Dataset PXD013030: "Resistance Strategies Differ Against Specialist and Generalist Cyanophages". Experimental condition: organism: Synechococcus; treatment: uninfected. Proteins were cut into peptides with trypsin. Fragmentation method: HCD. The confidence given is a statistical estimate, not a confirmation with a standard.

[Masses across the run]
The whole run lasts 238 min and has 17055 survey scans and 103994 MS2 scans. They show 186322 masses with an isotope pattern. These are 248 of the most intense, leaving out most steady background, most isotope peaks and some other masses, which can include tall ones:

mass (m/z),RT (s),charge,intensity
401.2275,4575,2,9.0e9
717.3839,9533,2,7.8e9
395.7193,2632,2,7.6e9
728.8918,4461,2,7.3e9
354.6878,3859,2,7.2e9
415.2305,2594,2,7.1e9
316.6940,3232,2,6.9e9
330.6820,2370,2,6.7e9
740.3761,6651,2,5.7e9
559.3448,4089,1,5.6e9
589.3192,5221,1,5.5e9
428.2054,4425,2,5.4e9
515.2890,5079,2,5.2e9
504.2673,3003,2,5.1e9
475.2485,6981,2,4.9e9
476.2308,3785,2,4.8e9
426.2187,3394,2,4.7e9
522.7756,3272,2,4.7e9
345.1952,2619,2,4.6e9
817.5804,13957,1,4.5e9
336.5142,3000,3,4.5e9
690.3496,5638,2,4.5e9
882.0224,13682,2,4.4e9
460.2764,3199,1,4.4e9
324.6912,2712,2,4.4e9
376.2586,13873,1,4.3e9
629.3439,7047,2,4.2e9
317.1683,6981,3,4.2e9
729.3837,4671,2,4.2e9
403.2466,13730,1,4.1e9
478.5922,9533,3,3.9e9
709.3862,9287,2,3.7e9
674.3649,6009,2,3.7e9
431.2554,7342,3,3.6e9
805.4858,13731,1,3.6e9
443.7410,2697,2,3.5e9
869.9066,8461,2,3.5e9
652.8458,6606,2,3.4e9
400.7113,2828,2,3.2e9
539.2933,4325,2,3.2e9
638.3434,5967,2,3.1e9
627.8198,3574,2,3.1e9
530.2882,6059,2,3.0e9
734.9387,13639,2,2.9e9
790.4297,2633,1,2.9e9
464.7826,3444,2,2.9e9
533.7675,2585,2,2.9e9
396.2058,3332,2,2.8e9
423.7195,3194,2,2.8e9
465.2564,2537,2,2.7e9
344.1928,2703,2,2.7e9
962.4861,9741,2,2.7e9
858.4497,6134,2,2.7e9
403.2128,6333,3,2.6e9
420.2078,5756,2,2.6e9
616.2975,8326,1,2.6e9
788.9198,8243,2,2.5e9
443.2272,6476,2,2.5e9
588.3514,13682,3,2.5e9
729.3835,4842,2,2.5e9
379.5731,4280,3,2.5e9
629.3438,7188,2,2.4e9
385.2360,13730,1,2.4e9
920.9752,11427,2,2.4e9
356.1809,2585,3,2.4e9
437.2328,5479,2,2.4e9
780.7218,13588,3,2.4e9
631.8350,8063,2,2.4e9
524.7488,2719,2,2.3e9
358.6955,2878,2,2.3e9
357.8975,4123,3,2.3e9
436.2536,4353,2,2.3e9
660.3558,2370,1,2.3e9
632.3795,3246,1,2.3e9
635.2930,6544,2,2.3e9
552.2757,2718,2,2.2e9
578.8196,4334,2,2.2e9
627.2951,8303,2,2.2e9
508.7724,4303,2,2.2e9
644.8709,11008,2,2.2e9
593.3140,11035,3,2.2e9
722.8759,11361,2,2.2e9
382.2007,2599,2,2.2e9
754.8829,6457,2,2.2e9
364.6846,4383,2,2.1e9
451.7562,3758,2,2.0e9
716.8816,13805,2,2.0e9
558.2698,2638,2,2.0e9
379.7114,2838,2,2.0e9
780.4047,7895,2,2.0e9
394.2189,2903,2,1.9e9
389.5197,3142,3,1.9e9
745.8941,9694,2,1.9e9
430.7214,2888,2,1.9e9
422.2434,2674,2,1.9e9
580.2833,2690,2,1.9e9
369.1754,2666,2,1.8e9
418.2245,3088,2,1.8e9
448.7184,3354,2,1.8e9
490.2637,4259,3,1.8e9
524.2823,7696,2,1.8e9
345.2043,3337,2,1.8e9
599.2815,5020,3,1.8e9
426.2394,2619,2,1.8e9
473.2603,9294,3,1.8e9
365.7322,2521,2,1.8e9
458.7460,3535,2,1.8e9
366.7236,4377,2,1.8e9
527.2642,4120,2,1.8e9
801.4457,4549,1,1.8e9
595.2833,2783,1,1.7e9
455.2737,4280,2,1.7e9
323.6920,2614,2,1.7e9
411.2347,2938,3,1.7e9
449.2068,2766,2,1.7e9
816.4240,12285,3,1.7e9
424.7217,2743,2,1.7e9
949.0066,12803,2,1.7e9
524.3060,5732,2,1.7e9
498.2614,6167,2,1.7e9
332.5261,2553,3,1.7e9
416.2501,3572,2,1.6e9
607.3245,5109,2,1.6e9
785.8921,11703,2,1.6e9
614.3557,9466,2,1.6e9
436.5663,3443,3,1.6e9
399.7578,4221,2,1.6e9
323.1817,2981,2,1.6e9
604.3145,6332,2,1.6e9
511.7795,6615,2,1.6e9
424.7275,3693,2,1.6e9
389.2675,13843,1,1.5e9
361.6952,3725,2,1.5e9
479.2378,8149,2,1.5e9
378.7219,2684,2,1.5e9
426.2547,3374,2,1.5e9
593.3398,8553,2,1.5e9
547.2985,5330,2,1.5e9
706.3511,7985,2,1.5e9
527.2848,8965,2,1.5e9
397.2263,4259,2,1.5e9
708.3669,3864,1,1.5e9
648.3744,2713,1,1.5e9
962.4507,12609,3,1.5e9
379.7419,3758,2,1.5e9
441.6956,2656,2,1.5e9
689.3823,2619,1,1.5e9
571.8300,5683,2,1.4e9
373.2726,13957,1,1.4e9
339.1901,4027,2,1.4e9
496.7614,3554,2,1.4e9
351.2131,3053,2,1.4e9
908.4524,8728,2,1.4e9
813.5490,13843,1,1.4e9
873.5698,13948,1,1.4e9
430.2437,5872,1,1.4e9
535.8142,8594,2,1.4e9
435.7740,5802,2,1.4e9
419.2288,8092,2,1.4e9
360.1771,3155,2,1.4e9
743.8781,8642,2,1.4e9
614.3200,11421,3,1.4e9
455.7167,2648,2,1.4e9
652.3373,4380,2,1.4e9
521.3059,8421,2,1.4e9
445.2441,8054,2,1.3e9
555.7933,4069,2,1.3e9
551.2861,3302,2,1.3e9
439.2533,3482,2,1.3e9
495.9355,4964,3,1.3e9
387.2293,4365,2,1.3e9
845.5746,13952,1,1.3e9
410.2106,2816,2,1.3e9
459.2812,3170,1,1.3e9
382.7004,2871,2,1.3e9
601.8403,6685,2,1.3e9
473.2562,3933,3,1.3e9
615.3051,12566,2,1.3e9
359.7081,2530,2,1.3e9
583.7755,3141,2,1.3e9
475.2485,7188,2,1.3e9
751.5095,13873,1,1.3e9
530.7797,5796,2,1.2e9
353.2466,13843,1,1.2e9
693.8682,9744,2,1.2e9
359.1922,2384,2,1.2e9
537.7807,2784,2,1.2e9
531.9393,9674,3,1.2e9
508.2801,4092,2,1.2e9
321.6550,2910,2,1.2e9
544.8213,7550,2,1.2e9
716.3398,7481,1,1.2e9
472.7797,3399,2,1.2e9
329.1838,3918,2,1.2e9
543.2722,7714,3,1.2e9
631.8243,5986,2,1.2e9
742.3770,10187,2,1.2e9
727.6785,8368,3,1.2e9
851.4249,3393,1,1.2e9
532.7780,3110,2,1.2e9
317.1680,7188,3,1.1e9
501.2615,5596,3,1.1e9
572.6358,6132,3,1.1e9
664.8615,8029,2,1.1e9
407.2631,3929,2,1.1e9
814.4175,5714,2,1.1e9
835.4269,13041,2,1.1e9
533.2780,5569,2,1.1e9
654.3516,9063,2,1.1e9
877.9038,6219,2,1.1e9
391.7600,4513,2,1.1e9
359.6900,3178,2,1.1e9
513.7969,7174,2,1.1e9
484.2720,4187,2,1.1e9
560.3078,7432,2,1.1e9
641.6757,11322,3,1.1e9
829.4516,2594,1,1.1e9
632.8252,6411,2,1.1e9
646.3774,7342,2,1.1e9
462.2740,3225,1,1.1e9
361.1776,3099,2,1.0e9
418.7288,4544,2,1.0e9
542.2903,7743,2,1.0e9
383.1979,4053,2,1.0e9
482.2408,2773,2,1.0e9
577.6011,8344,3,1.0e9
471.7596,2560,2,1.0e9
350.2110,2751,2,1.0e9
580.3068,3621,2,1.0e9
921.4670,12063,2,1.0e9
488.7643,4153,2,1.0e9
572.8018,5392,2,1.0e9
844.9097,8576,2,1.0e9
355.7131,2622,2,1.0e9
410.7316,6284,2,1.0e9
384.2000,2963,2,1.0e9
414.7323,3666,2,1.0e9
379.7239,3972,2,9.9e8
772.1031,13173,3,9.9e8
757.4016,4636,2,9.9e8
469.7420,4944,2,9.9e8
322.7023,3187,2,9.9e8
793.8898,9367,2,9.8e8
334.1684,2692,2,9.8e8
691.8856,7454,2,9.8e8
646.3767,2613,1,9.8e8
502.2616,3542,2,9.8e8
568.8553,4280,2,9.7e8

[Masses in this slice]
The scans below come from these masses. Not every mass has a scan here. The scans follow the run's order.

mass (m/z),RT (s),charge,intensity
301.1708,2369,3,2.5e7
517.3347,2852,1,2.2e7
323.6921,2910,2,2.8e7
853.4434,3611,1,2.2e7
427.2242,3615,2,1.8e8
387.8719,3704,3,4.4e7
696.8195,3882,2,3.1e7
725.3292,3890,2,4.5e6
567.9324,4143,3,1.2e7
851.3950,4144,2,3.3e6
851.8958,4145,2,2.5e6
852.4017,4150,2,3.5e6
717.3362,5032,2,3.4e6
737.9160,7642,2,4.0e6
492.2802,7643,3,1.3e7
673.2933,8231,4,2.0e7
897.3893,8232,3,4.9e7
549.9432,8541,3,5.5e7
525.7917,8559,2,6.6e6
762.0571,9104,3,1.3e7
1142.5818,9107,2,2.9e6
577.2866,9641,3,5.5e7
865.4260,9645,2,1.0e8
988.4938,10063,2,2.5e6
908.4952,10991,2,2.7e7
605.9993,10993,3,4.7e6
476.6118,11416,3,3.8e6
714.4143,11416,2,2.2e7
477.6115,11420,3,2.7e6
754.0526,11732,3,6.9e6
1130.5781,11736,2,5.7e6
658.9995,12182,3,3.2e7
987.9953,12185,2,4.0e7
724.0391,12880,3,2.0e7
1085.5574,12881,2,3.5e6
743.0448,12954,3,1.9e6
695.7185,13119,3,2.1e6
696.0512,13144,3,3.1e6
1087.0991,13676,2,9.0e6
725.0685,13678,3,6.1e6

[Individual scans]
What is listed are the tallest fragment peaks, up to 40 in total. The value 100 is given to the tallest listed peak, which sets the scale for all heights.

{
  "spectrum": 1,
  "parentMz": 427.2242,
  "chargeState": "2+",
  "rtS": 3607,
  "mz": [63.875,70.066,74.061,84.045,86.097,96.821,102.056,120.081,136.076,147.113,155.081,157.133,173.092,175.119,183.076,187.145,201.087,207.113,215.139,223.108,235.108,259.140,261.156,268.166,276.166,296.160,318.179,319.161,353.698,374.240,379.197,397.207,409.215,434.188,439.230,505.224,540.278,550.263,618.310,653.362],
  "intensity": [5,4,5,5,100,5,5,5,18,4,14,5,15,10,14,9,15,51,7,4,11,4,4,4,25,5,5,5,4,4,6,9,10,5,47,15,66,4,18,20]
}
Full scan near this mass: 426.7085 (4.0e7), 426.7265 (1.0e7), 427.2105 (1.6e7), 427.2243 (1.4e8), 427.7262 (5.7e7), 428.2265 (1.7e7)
Explained peaks:
y1 +R 175.119
y2 +T 276.166
y3 +Y 439.230
y4 +T 540.278
y5 +L 653.362
b2 +EA 201.087
y2-NH3 259.140
y5-H2O 2+ 318.179
y6-H2O 2+ 353.698
b2-H2O 183.076
b3-H2O 296.160
b4-H2O 397.207
a1 102.056
a2 173.092
LT-CO internal 187.145
LT internal 215.139
imm. T 74.061
imm. E-H2O 84.045
imm. L/I 86.097
imm. Y 136.076
Best candidate: EALTYTR (almost certain)

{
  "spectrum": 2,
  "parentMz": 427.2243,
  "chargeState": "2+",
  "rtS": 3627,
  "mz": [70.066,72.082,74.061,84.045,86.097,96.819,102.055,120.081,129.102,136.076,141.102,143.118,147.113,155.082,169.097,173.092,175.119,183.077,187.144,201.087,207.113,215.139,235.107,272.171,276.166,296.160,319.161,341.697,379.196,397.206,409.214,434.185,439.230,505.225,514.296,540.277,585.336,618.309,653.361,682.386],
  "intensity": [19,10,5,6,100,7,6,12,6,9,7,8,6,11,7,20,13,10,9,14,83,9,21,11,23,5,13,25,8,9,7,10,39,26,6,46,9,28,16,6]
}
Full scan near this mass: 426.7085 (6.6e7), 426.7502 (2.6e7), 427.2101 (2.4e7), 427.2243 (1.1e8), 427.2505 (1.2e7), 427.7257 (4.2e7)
Same precursor as scan 1 and at about the same time. The peaks in common include that scan's b2, y1, y2, y3, y4 and y5.
Explained peaks:
y1 +R 175.119
y2 +T 276.166
y3 +Y 439.230
y4 +T 540.277
y5 +L 653.361
b2 +EA 201.087
b2-H2O 183.077
b3-H2O 296.160
b4-H2O 397.206
a1 102.055
a2 173.092
LT-CO internal 187.144
LT internal 215.139
imm. T 74.061
imm. E-H2O 84.045
imm. L/I 86.097
imm. Y 136.076
Best candidate: EALTYTR (almost certain)

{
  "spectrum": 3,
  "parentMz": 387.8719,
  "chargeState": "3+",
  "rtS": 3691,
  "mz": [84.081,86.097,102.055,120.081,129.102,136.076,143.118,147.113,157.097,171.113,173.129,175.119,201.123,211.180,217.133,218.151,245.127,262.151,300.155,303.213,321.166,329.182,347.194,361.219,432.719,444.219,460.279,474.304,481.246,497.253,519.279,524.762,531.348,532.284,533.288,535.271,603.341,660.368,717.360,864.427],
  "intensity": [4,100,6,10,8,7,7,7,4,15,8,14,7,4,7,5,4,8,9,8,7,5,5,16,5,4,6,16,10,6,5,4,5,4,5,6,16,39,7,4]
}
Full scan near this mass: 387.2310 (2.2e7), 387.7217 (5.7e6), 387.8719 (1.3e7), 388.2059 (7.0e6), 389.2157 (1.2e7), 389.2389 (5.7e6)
Explained peaks:
y1 +R 175.119
y2 +K 303.213
y4 +ND 532.284
y6 +NA 717.360
y7 +F 864.427
y7 2+ 432.719
y8 2+ +P 481.246
y8 3+ 321.166
y9 2+ +S 524.762
b2 +IS 201.123
a2 173.129
PF-CO internal 217.133
PF internal 245.127
imm. K-NH3 84.081
imm. L/I 86.097
imm. F 120.081
Best candidate: ISPFNANDKR (almost certain)

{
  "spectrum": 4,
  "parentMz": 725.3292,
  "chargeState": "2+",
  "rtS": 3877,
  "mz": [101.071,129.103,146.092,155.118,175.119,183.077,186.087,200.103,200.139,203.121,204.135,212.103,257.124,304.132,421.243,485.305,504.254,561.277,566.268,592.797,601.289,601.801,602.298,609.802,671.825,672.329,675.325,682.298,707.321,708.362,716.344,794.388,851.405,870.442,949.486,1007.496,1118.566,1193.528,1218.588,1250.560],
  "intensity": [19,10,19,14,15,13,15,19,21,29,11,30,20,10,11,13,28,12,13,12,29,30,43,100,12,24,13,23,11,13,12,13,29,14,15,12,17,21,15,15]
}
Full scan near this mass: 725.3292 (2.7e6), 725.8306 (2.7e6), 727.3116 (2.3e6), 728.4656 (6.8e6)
Explained peaks: -
Best candidate: no reliable match

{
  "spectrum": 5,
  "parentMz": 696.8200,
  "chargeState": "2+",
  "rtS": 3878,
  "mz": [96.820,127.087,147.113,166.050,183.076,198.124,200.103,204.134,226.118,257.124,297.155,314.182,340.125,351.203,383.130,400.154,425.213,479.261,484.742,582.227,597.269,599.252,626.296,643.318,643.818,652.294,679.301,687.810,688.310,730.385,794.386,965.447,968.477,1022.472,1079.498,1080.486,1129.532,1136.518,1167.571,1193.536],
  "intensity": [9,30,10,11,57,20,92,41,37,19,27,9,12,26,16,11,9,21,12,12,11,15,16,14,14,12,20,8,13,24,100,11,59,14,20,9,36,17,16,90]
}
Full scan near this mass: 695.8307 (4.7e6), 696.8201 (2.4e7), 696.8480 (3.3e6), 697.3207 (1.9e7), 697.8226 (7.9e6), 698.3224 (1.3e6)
Explained peaks:
y1 +K 147.113
y2 +G 204.134
y3 +F 351.203
y4 +Q 479.261
y5 +M(ox) 626.296
y7 +PA 794.386
y9 +GN 965.447
y10 +G 1022.472
y11 +G 1079.498
y12 +G 1136.518
y13 +G 1193.536
y13 2+ 597.269
b2 +AQ 200.103
b3 +G 257.124
b8 599.252
y7-CH4SO 730.385
y13-CH4SO 1129.532
b2-NH3 183.076
b8-NH3 582.227
precursor-H2O 2+ 687.810
precursor-NH3 2+ 688.310
Best candidate: AQGGGGGNPAM(ox)QFGK (almost certain)

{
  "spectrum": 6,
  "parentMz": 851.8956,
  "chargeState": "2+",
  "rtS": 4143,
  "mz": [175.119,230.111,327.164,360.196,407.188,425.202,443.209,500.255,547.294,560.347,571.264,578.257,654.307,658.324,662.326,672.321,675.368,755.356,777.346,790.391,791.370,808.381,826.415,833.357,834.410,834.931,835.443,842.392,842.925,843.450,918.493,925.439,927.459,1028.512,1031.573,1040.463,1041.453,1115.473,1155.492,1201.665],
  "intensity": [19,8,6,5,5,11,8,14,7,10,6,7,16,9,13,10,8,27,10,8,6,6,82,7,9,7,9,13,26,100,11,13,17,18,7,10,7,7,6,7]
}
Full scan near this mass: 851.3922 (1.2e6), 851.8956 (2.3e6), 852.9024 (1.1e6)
Explained peaks:
y1 +R 175.119
y8 925.439
y9 +D 1040.463
y10 +D 1155.492
b4 547.294
b5 +D 662.326
b6 +D 777.346
precursor-H2O 2+ 842.392
Best candidate: KRFDDDEAFQSTSR at M+1 (more likely than not)

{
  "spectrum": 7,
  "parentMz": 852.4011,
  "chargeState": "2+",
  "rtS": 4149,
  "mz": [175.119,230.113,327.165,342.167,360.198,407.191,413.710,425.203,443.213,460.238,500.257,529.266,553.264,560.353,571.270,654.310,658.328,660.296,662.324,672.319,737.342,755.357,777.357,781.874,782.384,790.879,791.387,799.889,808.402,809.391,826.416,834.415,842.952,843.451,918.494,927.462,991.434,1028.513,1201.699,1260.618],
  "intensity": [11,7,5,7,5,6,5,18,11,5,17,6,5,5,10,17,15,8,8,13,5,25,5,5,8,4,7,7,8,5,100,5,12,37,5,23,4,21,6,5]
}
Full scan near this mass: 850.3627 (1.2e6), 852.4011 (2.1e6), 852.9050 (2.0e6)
Explained peaks:
y1 +R 175.119
b5 662.324
b6 +D 777.357
Best candidate: KRFDDDEAFQSTSR at M+2 (about even)

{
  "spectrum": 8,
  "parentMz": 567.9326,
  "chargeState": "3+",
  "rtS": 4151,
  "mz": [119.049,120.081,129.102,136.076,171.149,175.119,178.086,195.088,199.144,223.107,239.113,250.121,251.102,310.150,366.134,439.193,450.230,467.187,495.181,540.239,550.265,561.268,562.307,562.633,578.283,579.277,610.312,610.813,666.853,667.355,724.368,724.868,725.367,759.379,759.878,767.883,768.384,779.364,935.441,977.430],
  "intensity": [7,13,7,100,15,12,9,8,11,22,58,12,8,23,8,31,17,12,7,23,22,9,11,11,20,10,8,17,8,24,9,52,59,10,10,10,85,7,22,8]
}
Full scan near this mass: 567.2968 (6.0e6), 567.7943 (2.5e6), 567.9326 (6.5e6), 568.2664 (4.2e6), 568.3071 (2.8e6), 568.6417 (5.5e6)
Explained peaks:
y1 +R 175.119
y4 +STS 450.230
y5 +Q 578.283
b8 977.430
y5-NH3 561.268
y7-NH3 779.364
imm. F 120.081
Best candidate: KRFDDDEAFQSTSR (highly likely)

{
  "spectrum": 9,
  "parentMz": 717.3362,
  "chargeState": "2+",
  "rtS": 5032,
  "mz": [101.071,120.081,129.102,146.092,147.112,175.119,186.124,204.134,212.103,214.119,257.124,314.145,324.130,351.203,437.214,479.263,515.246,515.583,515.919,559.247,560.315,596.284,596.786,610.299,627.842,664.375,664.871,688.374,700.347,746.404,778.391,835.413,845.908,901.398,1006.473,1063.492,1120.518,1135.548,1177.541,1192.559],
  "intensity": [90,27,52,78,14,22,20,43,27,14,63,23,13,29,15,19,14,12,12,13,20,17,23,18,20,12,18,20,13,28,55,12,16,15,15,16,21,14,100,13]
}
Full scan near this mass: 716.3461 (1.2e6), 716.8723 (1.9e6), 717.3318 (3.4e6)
Against scan 5, this peptide measures about 41.03 Da heavier. The peaks in common include that scan's y1, y2, y3 and y4. Moved by the same mass: that scan's y9 to 1006.473 (y10 here), y10 to 1063.492 (y11 here), y11 to 1120.518 (y12 here), y12 to 1177.541 (y13 here).
Explained peaks:
y1 +K 147.112
y2 +G 204.134
y3 +F 351.203
y4 +Q 479.263
y5 +M 610.299
y7 +PA 778.391
y10 +GGN 1006.473
y11 +G 1063.492
y12 +G 1120.518
y13 +G 1177.541
b2 +(cam)-AQ 257.124
b3 +G 314.145
y1-H2O 129.102
y2-H2O 186.124
a1 101.071
NP internal 212.103
imm. F 120.081
Best candidate: (cam)-AQGGGGGNPAMQFGK (more likely than not)

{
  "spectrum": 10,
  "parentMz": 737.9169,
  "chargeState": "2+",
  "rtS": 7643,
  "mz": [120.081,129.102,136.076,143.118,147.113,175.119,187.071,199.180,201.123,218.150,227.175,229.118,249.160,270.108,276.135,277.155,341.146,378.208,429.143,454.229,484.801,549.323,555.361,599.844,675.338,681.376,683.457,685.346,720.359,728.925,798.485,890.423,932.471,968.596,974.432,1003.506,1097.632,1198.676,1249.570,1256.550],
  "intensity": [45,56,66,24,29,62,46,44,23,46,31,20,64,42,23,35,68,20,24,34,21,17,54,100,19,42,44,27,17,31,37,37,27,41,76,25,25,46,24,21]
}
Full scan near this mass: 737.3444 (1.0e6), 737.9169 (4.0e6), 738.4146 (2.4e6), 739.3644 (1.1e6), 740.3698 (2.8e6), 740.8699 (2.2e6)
Explained peaks:
y1 +R 175.119
y5 555.361
y6 +K 683.457
y7 +D 798.485
y9 +GL 968.596
y9 2+ 484.801
y10 +E 1097.632
y10 2+ 549.323
y11 +T 1198.676
y11 2+ 599.844
y12 2+ +Y 681.376
b2 +LY 277.155
a2 249.160
EG internal 187.071
LD-CO internal 201.123
LD internal 229.118
imm. Y 136.076
Best candidate: LYTEGLDKPIGLR (almost certain)

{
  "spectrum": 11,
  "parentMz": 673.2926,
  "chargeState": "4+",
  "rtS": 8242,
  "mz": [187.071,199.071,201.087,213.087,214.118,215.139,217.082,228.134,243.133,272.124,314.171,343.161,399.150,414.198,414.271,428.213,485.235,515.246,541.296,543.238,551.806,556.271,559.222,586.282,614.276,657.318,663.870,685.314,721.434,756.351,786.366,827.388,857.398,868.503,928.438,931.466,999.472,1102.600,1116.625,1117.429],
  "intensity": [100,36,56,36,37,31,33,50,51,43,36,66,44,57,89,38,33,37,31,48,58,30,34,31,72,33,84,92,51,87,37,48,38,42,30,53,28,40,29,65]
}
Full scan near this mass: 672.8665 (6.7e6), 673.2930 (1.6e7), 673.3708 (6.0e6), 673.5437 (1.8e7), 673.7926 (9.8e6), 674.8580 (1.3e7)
Explained peaks:
b3 +AAA 214.118
b4 +E 343.161
b5 +A 414.198
b6 +E 543.238
b7 +A 614.276
b8 +A 685.314
b9 +A 756.351
b10 +A 827.388
y2-H2O 187.071
a6 515.246
a7 586.282
a8 657.318
AAE internal 272.124
DAPD internal 399.150
Best candidate: AAAEAEAAAAAEAAKAEDAPDGETESSEG (highly likely)

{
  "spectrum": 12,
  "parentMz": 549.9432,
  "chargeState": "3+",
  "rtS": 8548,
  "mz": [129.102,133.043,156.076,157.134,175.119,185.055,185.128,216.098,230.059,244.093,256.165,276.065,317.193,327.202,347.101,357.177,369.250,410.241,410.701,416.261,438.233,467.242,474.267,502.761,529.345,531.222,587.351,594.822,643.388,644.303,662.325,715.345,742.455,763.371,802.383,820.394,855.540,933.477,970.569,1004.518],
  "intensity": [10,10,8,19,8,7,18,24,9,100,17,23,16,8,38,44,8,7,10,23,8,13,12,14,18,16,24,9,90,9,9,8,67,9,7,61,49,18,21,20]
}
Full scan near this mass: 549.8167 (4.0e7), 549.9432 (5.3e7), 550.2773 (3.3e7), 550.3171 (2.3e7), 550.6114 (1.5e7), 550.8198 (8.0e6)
Explained peaks:
y4 438.233
y6 +SH 662.325
y7 +T 763.371
y8 +G 820.394
y8 2+ 410.701
y9 +I 933.477
y9 2+ 467.242
y10 +A 1004.518
y10 2+ 502.761
y12 2+ +AI 594.822
b2 +C(cam)D 276.065
b3 +A 347.101
b5 +LA 531.222
b6 +I 644.303
b7 +A 715.345
y1-H2O 129.102
y8-H2O 802.383
a1 133.043
ALA internal 256.165
ALAI internal 369.250
Best candidate: C(cam)DALAIAIGTSHGAYK (almost certain)

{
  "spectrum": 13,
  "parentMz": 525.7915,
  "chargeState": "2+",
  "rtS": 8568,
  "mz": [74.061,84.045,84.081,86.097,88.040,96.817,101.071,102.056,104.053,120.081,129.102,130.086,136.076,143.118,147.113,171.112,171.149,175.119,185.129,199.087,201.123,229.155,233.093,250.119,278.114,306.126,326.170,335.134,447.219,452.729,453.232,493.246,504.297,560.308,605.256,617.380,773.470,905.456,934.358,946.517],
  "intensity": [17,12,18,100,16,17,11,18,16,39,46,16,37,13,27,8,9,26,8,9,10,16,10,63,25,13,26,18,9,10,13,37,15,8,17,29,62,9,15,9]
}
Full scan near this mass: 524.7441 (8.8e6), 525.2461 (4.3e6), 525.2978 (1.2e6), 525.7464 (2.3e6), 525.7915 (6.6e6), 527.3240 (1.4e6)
Explained peaks:
y1 +R 175.119
y4 +MVV 504.297
y5 +L 617.380
y7 +GV 773.470
b2 +NY 278.114
b3 +G 335.134
a2 250.119
imm. L/I 86.097
imm. M 104.053
imm. Y 136.076
Best candidate: NYGVLMVVR (almost certain)

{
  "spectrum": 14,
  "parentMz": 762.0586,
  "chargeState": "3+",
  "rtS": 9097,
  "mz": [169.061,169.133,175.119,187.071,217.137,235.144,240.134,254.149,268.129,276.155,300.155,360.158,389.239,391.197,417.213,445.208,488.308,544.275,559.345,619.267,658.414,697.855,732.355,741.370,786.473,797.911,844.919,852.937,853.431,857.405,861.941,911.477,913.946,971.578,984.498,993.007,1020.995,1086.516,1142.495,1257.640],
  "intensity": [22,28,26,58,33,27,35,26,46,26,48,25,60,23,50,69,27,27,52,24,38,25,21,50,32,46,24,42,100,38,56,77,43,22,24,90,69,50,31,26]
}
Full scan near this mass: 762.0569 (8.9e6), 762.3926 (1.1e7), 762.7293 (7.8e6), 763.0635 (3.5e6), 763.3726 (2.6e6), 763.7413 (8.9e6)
Explained peaks:
y2 +EK 276.155
y3 +L 389.239
y4 +V 488.308
y5 +A 559.345
y6 +V 658.414
y7 +Q 786.473
y12 1257.640
y13 2+ +H 697.855
y14 2+ +S 741.370
y15 2+ +L 797.911
y16 2+ +Q 861.941
y17 2+ +V 911.477
y18 2+ +Y 993.007
b2 +EG 187.071
b3 +I 300.155
y16-H2O 2+ 852.937
y16-NH3 2+ 853.431
y18-NH3 2+ 984.498
b2-H2O 169.061
b4-H2O 445.208
b5-H2O 544.275
YVQ internal 391.197
Best candidate: EGIYVQLSHNGDGQQVAVLEK (almost certain)

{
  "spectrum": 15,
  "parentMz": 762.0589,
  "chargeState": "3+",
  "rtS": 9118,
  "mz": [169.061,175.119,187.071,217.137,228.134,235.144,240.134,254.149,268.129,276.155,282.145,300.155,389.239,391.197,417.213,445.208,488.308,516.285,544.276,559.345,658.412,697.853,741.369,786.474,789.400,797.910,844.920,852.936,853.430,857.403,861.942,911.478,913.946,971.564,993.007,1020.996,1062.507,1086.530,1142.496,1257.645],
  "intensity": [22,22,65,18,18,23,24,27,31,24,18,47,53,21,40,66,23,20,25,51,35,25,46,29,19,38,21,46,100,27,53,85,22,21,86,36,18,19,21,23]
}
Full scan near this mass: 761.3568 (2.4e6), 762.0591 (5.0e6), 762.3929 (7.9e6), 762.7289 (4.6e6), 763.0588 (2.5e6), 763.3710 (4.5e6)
Same precursor as scan 14 and at about the same time. Shared peaks include that scan's y7, y12, y13 2+, y14 2+, y15 2+, y16 2+, y17 2+ and y18 2+.
Explained peaks:
y2 +EK 276.155
y3 +L 389.239
y4 +V 488.308
y5 +A 559.345
y6 +V 658.412
y7 +Q 786.474
y12 1257.645
y13 2+ +H 697.853
y14 2+ +S 741.369
y15 2+ +L 797.910
y16 2+ +Q 861.942
y17 2+ +V 911.478
y18 2+ +Y 993.007
b2 +EG 187.071
b3 +I 300.155
y15-NH3 2+ 789.400
y16-H2O 2+ 852.936
y16-NH3 2+ 853.430
b2-H2O 169.061
b3-H2O 282.145
b4-H2O 445.208
b5-H2O 544.276
VQ internal 228.134
YVQ internal 391.197
Best candidate: EGIYVQLSHNGDGQQVAVLEK (almost certain)

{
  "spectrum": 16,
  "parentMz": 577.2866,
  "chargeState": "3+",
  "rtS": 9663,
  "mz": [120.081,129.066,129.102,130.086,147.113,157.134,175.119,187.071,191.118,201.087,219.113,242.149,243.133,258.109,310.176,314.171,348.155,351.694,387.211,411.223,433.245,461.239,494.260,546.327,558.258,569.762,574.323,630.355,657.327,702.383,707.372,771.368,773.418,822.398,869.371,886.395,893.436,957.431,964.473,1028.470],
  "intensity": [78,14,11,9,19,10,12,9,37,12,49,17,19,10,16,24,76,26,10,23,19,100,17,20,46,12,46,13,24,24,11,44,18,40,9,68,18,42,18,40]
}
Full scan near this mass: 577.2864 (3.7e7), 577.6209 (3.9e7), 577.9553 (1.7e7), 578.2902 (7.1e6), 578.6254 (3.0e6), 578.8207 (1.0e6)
Explained peaks:
y1 +K 147.113
y2 +Y 310.176
y3 +T 411.223
y4 +M(ox) 558.258
y5 +V 657.327
y6 +N 771.368
y7 +D 886.395
y8 +A 957.431
y9 +A 1028.470
b2 +FA 219.113
b3 +E 348.155
b4 +L 461.239
b5 +I 574.323
b6 +Q 702.383
b7 +A 773.418
y1-H2O 129.102
y1-NH3 130.086
y4-CH4SO 494.260
y6-CH4SO 707.372
y7-CH4SO 822.398
y7-NH3 869.371
y8-CH4SO 893.436
y9-CH4SO 964.473
y10-H2O 2+ 569.762
a2 191.118
a4 433.245
a5 546.327
AD internal 187.071
AE internal 201.087
IQ internal 242.149
EL internal 243.133
AAD internal 258.109
AEL internal 314.171
imm. F 120.081
Best candidate: FAELIQAADNVM(ox)TYK (almost certain)

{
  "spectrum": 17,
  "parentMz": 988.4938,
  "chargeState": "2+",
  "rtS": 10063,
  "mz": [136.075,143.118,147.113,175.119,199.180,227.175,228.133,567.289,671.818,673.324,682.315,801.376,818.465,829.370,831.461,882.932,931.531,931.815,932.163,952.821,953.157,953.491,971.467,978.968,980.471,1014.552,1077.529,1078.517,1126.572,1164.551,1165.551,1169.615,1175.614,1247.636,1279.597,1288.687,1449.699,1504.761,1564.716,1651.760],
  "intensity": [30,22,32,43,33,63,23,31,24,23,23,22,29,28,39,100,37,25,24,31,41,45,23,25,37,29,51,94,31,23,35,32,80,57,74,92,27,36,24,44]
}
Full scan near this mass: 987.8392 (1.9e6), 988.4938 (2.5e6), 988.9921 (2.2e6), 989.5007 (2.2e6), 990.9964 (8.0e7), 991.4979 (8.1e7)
Explained peaks:
y1 +K 147.113
y7 818.465
y8 +I 931.531
y10 +N(deam)E 1175.614
y11 +L 1288.687
y13 +SE 1504.761
b7 801.376
Best candidate: EDVQSELN(deam)EITTLDQLK (about even)

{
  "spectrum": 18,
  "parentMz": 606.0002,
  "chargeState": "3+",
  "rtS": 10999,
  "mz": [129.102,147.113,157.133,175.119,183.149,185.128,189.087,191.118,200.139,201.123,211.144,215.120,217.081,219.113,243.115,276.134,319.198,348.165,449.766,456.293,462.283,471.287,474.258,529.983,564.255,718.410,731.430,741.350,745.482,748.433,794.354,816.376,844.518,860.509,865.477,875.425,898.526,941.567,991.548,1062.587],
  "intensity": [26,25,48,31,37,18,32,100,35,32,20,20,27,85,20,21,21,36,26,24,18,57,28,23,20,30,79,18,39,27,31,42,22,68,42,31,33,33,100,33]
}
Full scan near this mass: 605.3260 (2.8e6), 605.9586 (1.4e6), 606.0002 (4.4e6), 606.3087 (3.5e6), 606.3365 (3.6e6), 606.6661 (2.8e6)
Explained peaks:
y1 +K 147.113
y7 731.430
y8 +L 844.518
y9 +P 941.567
y9 2+ 471.287
b2 +FQ 276.134
b9 875.425
y1-H2O 129.102
y9-H2O 2+ 462.283
Best candidate: FQGTVLGGDPLTDVAVVK (highly likely)
Probable second peptide in the scan: FAMDSLLLTAK, charge 2, m/z 605.33; its peaks: b2 219.113, y3 319.198, y7 745.482, y8 860.509, y9 991.548, y10 1062.587

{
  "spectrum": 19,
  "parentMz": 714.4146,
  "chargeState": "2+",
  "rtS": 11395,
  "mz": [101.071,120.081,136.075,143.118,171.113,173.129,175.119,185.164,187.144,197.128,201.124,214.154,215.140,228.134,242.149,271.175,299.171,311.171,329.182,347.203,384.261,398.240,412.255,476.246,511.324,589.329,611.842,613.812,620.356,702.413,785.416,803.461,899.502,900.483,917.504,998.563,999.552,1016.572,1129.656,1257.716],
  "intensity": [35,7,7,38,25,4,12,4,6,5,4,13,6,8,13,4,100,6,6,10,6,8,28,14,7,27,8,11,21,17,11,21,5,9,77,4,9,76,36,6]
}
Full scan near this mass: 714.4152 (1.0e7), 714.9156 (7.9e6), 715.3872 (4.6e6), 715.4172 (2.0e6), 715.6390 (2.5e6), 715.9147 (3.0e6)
Explained peaks:
y1 +R 175.119
y3 +TA 347.203
y4 +E 476.246
y5 +I 589.329
y6 +I 702.413
y7 +T 803.461
y8 +N 917.504
y9 +V 1016.572
y10 +I 1129.656
y11 +Q 1257.716
b2 +GI 171.113
b3 +Q 299.171
b4 +I 412.255
b5 +V 511.324
y8-NH3 900.483
y9-H2O 998.563
y9-NH3 999.552
y11-H2O 2+ 620.356
a2 143.118
a3 271.175
a4 384.261
TI-CO internal 187.144
TI-H2O internal 197.128
IQ-CO internal 214.154
TI internal 215.140
IQ internal 242.149
NTI-H2O internal 311.171
NTI internal 329.182
imm. Q 101.071
Best candidate: GIQIVNTIIETAR (almost certain)

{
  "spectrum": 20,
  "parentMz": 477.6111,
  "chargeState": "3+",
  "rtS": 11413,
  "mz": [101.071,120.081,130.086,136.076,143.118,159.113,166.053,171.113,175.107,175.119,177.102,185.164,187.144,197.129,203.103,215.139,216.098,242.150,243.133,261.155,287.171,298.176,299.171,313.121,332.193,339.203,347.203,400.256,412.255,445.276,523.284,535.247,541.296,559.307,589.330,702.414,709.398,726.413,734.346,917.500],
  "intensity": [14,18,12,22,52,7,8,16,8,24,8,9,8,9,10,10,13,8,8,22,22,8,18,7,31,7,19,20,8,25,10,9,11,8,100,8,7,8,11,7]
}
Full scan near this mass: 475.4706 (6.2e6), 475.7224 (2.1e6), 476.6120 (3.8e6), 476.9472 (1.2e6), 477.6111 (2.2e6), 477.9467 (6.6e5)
Explained peaks:
y1 +R 175.119
y3 +TA 347.203
y5 +IE 589.330
y6 +I 702.414
y8 +NT 917.500
b2 +GI 171.113
b3 +Q 299.171
b4 +I 412.255
b7 +VNT 726.413
a2 143.118
TI-CO internal 187.144
TI-H2O internal 197.129
TI internal 215.139
NT internal 216.098
IQ internal 242.150
IE internal 243.133
imm. Q 101.071
Best candidate: GIQIVNTIIETAR at M+3 (highly likely); else GIQIVN(deam)TIIETAR at M+2 (less likely)
Either deamidation, or the instrument picked a heavier isotope.

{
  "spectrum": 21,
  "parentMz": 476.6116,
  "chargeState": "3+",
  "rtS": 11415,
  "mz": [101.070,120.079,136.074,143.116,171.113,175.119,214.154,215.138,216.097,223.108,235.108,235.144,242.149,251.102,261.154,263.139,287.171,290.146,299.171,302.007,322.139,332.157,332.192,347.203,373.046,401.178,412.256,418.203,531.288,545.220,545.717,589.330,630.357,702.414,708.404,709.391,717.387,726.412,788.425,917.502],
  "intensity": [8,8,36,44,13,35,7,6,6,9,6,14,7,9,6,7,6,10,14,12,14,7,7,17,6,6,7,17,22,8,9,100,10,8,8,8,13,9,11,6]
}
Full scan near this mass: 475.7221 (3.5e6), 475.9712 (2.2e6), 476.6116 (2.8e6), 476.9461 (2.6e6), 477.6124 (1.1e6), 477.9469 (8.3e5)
The same neutral mass as scan 19, in a different charge state and at about the same time. The peaks in common include that scan's b2, b3, b4, y1, y3, y5, y6 and y8.
Explained peaks:
y1 +R 175.119
y3 +TA 347.203
y5 +IE 589.330
y6 +I 702.414
y8 +NT 917.502
b2 +GI 171.113
b3 +Q 299.171
b4 +I 412.256
b7 +VNT 726.412
b7-H2O 708.404
b7-NH3 709.391
a2 143.116
IQ-CO internal 214.154
TI internal 215.138
NT internal 216.097
IQ internal 242.149
imm. Q 101.070
Best candidate: GIQIVNTIIETAR (almost certain)

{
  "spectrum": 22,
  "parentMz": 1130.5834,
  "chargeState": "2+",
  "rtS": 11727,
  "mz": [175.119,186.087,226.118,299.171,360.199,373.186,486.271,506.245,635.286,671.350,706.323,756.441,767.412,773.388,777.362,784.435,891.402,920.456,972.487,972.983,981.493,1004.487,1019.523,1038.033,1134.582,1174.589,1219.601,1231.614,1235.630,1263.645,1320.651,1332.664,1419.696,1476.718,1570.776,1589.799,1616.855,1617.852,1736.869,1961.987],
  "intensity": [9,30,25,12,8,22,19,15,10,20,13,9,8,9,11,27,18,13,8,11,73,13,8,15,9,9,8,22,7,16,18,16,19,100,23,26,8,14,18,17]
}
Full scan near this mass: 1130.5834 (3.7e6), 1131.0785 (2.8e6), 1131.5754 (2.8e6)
Explained peaks:
y4 506.245
y5 +E 635.286
y6 +A 706.323
y7 +A 777.362
y8 +N 891.402
y9 +L 1004.487
y11 +GL 1174.589
y12 +G 1231.614
y13 +T 1332.664
y14 +S 1419.696
y15 +G 1476.718
y16 +I 1589.799
y17 +F 1736.869
y19 +PQ 1961.987
y19 2+ 981.493
y20 2+ +L 1038.033
b2 +GQ 186.087
b3 +L 299.171
b6 +PQF 671.350
b7 +I 784.435
y19-H2O 2+ 972.487
y19-NH3 2+ 972.983
b7-NH3 767.412
a7 756.441
PQ internal 226.118
PQF internal 373.186
LPQF internal 486.271
Best candidate: GQLPQFIGSTGGLLNAAETEEK (highly likely)

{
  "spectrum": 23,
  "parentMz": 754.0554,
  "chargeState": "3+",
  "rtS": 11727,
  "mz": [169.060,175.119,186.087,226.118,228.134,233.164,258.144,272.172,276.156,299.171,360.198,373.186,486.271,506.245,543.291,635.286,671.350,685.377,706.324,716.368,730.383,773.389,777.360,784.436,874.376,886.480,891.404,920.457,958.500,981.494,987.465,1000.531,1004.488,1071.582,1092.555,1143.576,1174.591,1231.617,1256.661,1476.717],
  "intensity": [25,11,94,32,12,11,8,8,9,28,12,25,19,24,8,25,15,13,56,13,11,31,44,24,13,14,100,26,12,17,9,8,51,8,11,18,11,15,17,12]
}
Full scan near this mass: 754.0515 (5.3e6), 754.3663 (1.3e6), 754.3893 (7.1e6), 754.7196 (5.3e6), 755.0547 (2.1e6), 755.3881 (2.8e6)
The same neutral mass as scan 22, at another charge and at about the same time. The peaks in common include scan 22's y6, y7, y8, y9, y11, y12, y15 and y19 2+.
Explained peaks:
y2 +EK 276.156
y4 +TE 506.245
y5 +E 635.286
y6 +A 706.324
y7 +A 777.360
y8 +N 891.404
y9 +L 1004.488
y11 +GL 1174.591
y12 +G 1231.617
y15 +GST 1476.717
y19 2+ 981.494
b2 +GQ 186.087
b3 +L 299.171
b6 +PQF 671.350
b7 +I 784.436
b12 1143.576
b13 +L 1256.661
y2-H2O 258.144
y8-NH3 874.376
y9-NH3 987.465
b2-NH3 169.060
PQ internal 226.118
LN internal 228.134
PQF internal 373.186
LPQF internal 486.271
PQFIG internal 543.291
Best candidate: GQLPQFIGSTGGLLNAAETEEK (almost certain)

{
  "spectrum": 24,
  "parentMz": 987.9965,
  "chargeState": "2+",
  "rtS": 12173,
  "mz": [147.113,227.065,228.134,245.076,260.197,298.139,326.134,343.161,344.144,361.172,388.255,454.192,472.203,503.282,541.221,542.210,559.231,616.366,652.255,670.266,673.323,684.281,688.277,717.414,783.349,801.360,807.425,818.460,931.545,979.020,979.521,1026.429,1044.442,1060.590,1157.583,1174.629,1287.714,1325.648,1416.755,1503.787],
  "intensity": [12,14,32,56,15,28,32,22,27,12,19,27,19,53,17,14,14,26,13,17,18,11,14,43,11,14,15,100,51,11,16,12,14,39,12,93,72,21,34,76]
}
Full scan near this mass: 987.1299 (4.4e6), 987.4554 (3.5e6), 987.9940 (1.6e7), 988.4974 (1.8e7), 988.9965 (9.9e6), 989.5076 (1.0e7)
Explained peaks:
y1 +K 147.113
y2 +L 260.197
y3 +Q 388.255
y4 +D 503.282
y5 +L 616.366
y6 +T 717.414
y7 +T 818.460
y8 +I 931.545
y9 +E 1060.590
y10 +N 1174.629
y11 +L 1287.714
y12 +E 1416.755
y13 +S 1503.787
b2 +ED 245.076
b3 +V 344.144
b4 +Q 472.203
b5 +S 559.231
b6 +E 688.277
b7 +L 801.360
b9 +NE 1044.442
y14-H2O 2+ 807.425
b2-H2O 227.065
b3-H2O 326.134
b4-H2O 454.192
b5-H2O 541.221
b5-NH3 542.210
b6-H2O 670.266
b7-H2O 783.349
b9-H2O 1026.429
VQ internal 228.134
DVQ internal 343.161
Best candidate: EDVQSELNEITTLDQLK (almost certain)

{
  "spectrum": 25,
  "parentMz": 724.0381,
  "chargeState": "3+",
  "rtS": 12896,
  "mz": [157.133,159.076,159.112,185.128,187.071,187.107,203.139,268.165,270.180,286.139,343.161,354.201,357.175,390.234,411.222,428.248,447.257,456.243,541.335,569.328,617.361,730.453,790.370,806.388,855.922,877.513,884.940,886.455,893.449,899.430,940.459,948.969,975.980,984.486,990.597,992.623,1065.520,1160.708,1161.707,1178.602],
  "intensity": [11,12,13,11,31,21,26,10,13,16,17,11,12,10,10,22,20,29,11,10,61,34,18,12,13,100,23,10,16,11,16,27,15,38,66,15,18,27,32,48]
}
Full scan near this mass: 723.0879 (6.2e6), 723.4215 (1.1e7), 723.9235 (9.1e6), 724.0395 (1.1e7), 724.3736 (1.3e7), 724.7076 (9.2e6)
Explained peaks:
y2 +LA 203.139
b2 +VS 187.107
b10 1065.520
b11 +I 1178.602
b16 2+ 884.940
b17 2+ +Q 948.969
b18 2+ +A 984.486
y2-H2O 185.128
b3-H2O 268.165
b17-NH3 2+ 940.459
b18-NH3 2+ 975.980
a2 159.112
VGL internal 270.180
DIKA internal 428.248
Best candidate: VSVGLEHIDDIKADFEQALA (highly likely)

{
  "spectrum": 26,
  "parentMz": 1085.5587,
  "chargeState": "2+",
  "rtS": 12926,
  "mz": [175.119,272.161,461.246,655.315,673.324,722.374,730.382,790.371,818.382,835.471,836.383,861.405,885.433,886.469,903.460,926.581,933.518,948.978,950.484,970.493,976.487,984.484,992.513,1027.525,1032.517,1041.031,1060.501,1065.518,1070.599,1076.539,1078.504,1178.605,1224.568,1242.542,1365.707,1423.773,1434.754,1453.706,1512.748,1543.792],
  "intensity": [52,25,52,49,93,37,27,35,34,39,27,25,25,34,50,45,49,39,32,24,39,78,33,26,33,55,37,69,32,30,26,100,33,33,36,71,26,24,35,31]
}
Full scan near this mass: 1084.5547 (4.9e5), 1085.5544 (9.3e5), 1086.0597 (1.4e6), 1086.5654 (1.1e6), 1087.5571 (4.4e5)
The same neutral mass as scan 25, in a different charge state. Shared peaks include scan 25's b10, b11, b17 2+ and b18 2+.
Explained peaks:
y9 992.513
b7 722.374
b8 +I 835.471
b9 +D 950.484
b10 +D 1065.518
b11 +I 1178.605
b17 2+ 948.978
b18 2+ +A 984.484
b19 2+ +L 1041.031
y19-NH3 2+ 1027.525
b19-NH3 2+ 1032.517
precursor-H2O 2+ 1076.539
Best candidate: VSVGLEHIDDIKADFEQALA (highly likely)

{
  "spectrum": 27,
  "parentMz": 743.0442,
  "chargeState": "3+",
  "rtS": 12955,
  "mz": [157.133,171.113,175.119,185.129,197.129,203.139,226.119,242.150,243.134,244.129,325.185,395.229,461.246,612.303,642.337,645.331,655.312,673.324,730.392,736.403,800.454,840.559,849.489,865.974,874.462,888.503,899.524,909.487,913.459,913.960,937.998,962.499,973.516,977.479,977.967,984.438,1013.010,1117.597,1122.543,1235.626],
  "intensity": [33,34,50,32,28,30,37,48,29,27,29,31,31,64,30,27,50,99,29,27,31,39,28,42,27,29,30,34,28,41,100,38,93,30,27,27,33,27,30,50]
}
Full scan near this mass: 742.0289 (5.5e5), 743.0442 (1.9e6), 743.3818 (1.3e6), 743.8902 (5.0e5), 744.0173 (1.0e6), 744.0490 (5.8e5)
Explained peaks:
y2 +LA 203.139
b2 +(cam)-VS 244.129
b10 1122.543
b11 +I 1235.626
b16 2+ 913.459
b17 2+ +Q 977.479
b18 2+ +A 1013.010
y2-H2O 185.129
b2-H2O 226.119
b3-H2O 325.185
b16 2+ isotope 913.960
Best candidate: (cam)-VSVGLEHIDDIKADFEQALA (less likely)

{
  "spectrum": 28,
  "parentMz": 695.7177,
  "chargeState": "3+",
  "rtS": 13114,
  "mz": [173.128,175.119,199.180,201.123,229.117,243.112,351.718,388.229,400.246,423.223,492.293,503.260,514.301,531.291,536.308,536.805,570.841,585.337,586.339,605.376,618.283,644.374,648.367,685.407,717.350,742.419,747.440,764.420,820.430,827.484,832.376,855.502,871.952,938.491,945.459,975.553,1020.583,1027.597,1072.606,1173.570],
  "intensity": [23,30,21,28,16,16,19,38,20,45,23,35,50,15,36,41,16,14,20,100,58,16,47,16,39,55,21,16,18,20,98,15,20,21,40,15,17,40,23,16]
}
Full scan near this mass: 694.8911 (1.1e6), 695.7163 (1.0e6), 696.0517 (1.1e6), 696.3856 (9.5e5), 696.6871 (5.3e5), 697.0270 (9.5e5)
Explained peaks:
y1 +R 175.119
y4 +GVG 388.229
y5 +N(deam) 503.260
y6 +D 618.283
y7 +V 717.350
y8 +D 832.376
y9 +L 945.459
y11 +DI 1173.570
b5 492.293
b6 +L 605.376
b7 2+ +P 351.718
b8 2+ +P 400.246
b10 +ID 1027.597
b10 2+ 514.301
b11 2+ +I 570.841
ID-CO internal 201.123
ID internal 229.117
PPID internal 423.223
PPIDI internal 536.308
Best candidate: GLHALLPPIDILDVDN(deam)GVGR (almost certain)

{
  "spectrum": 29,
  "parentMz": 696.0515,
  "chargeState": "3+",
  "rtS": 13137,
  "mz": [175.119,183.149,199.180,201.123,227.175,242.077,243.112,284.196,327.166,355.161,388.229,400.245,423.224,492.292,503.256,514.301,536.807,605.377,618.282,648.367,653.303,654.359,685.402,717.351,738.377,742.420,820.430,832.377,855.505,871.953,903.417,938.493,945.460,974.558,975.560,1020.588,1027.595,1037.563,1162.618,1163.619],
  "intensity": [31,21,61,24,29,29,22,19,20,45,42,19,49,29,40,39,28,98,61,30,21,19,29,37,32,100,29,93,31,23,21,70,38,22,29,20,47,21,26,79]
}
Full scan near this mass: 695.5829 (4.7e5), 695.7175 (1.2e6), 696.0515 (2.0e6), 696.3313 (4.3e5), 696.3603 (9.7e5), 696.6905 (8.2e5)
Explained peaks:
y1 +R 175.119
y4 +GVG 388.229
y5 +N(deam) 503.256
y6 +D 618.282
y7 +V 717.351
y8 +D 832.377
y9 +L 945.460
b5 492.292
b6 +L 605.377
b8 2+ +PP 400.245
b10 +ID 1027.595
b10 2+ 514.301
PPID internal 423.224
Best candidate: GLHALLPPIDILDVDN(deam)GVGR at M+1 (more likely than not)

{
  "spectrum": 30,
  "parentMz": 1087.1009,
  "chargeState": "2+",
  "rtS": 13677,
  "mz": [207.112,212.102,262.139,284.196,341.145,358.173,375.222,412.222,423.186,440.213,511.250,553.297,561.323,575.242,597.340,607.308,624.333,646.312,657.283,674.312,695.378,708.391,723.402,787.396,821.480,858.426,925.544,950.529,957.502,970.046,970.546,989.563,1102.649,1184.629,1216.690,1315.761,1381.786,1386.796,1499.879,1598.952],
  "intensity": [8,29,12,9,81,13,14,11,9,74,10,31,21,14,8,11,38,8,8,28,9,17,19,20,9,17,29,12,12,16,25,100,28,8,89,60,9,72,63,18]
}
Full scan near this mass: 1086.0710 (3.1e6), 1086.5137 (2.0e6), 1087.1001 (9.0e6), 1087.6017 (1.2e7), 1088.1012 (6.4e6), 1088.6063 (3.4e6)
Explained peaks:
y2 +DK 262.139
y3 +I 375.222
y5 +SV 561.323
y6 +F 708.391
y7 +L 821.480
y9 +PA 989.563
y10 +L 1102.649
y11 +N 1216.690
y12 +V 1315.761
y13 +A 1386.796
y14 +L 1499.879
y15 +V 1598.952
y18 2+ +PNE 970.046
b5 575.242
b6 +V 674.312
b7 +L 787.396
b8 +A 858.426
b9 +V 957.502
b11 +NL 1184.629
b6-NH3 657.283
a2 207.112
PN internal 212.102
VLA internal 284.196
PNE internal 341.145
PNEV internal 440.213
PNEVL internal 553.297
PNEVLA internal 624.333
y18 2+ isotope 970.546
Best candidate: AYPNEVLAVNLPALFSVIDK (almost certain)

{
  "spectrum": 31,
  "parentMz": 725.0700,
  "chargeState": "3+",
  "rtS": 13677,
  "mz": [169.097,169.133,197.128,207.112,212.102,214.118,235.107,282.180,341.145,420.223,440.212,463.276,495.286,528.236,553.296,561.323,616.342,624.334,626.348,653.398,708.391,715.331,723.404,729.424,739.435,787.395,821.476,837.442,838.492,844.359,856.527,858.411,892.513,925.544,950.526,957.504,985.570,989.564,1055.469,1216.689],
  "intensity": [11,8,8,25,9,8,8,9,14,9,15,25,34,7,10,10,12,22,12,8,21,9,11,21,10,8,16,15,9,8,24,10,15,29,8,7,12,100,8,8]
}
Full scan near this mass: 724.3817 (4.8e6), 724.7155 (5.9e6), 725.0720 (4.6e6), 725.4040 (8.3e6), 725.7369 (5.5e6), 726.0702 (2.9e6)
Same neutral mass as scan 30, in a different charge state and at about the same time. Shared peaks include that scan's b7, b9, y5, y6, y7, y9 and y11.
Explained peaks:
y5 561.323
y6 +F 708.391
y7 +L 821.476
y8 +A 892.513
y9 +P 989.564
y9 2+ 495.286
y11 +NL 1216.689
b2 +AY 235.107
b7 787.395
b9 +AV 957.504
a2 207.112
PA internal 169.097
PN internal 212.102
VN internal 214.118
LPA internal 282.180
PNE internal 341.145
PNEV internal 440.212
PNEVL internal 553.296
PNEVLA internal 624.334
Best candidate: AYPNEVLAVNLPALFSVIDK (highly likely)

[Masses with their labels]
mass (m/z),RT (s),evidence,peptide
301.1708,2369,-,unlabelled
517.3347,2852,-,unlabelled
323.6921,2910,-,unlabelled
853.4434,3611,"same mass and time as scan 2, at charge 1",EALTYTR
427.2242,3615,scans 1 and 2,EALTYTR
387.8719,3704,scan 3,ISPFNANDKR
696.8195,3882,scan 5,AQGGGGGNPAM(ox)QFGK
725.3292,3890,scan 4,unlabelled
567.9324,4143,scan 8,KRFDDDEAFQSTSR
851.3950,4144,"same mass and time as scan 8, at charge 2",KRFDDDEAFQSTSR
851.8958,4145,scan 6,KRFDDDEAFQSTSR at M+1 (uncertain)
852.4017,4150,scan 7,KRFDDDEAFQSTSR at M+2 (uncertain)
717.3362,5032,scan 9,(cam)-AQGGGGGNPAMQFGK (uncertain)
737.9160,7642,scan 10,LYTEGLDKPIGLR
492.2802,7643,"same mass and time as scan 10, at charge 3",LYTEGLDKPIGLR
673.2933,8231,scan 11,AAAEAEAAAAAEAAKAEDAPDGETESSEG
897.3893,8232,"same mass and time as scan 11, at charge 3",AAAEAEAAAAAEAAKAEDAPDGETESSEG
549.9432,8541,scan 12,C(cam)DALAIAIGTSHGAYK
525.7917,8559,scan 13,NYGVLMVVR
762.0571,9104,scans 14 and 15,EGIYVQLSHNGDGQQVAVLEK
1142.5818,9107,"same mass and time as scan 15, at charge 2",EGIYVQLSHNGDGQQVAVLEK
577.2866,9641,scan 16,FAELIQAADNVM(ox)TYK
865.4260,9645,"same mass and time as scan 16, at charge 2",FAELIQAADNVM(ox)TYK
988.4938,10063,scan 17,EDVQSELN(deam)EITTLDQLK (uncertain)
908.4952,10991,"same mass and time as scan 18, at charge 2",FQGTVLGGDPLTDVAVVK
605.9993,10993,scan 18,FQGTVLGGDPLTDVAVVK
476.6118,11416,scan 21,GIQIVNTIIETAR
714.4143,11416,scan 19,GIQIVNTIIETAR
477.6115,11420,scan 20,GIQIVNTIIETAR at M+3
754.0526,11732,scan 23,GQLPQFIGSTGGLLNAAETEEK
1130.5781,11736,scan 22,GQLPQFIGSTGGLLNAAETEEK
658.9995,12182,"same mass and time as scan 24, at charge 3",EDVQSELNEITTLDQLK
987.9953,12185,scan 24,EDVQSELNEITTLDQLK
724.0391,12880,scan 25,VSVGLEHIDDIKADFEQALA
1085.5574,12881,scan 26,VSVGLEHIDDIKADFEQALA
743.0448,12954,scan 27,(cam)-VSVGLEHIDDIKADFEQALA (only a guess)
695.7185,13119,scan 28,GLHALLPPIDILDVDN(deam)GVGR
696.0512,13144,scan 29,GLHALLPPIDILDVDN(deam)GVGR at M+1 (uncertain)
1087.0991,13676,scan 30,AYPNEVLAVNLPALFSVIDK
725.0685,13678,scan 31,AYPNEVLAVNLPALFSVIDK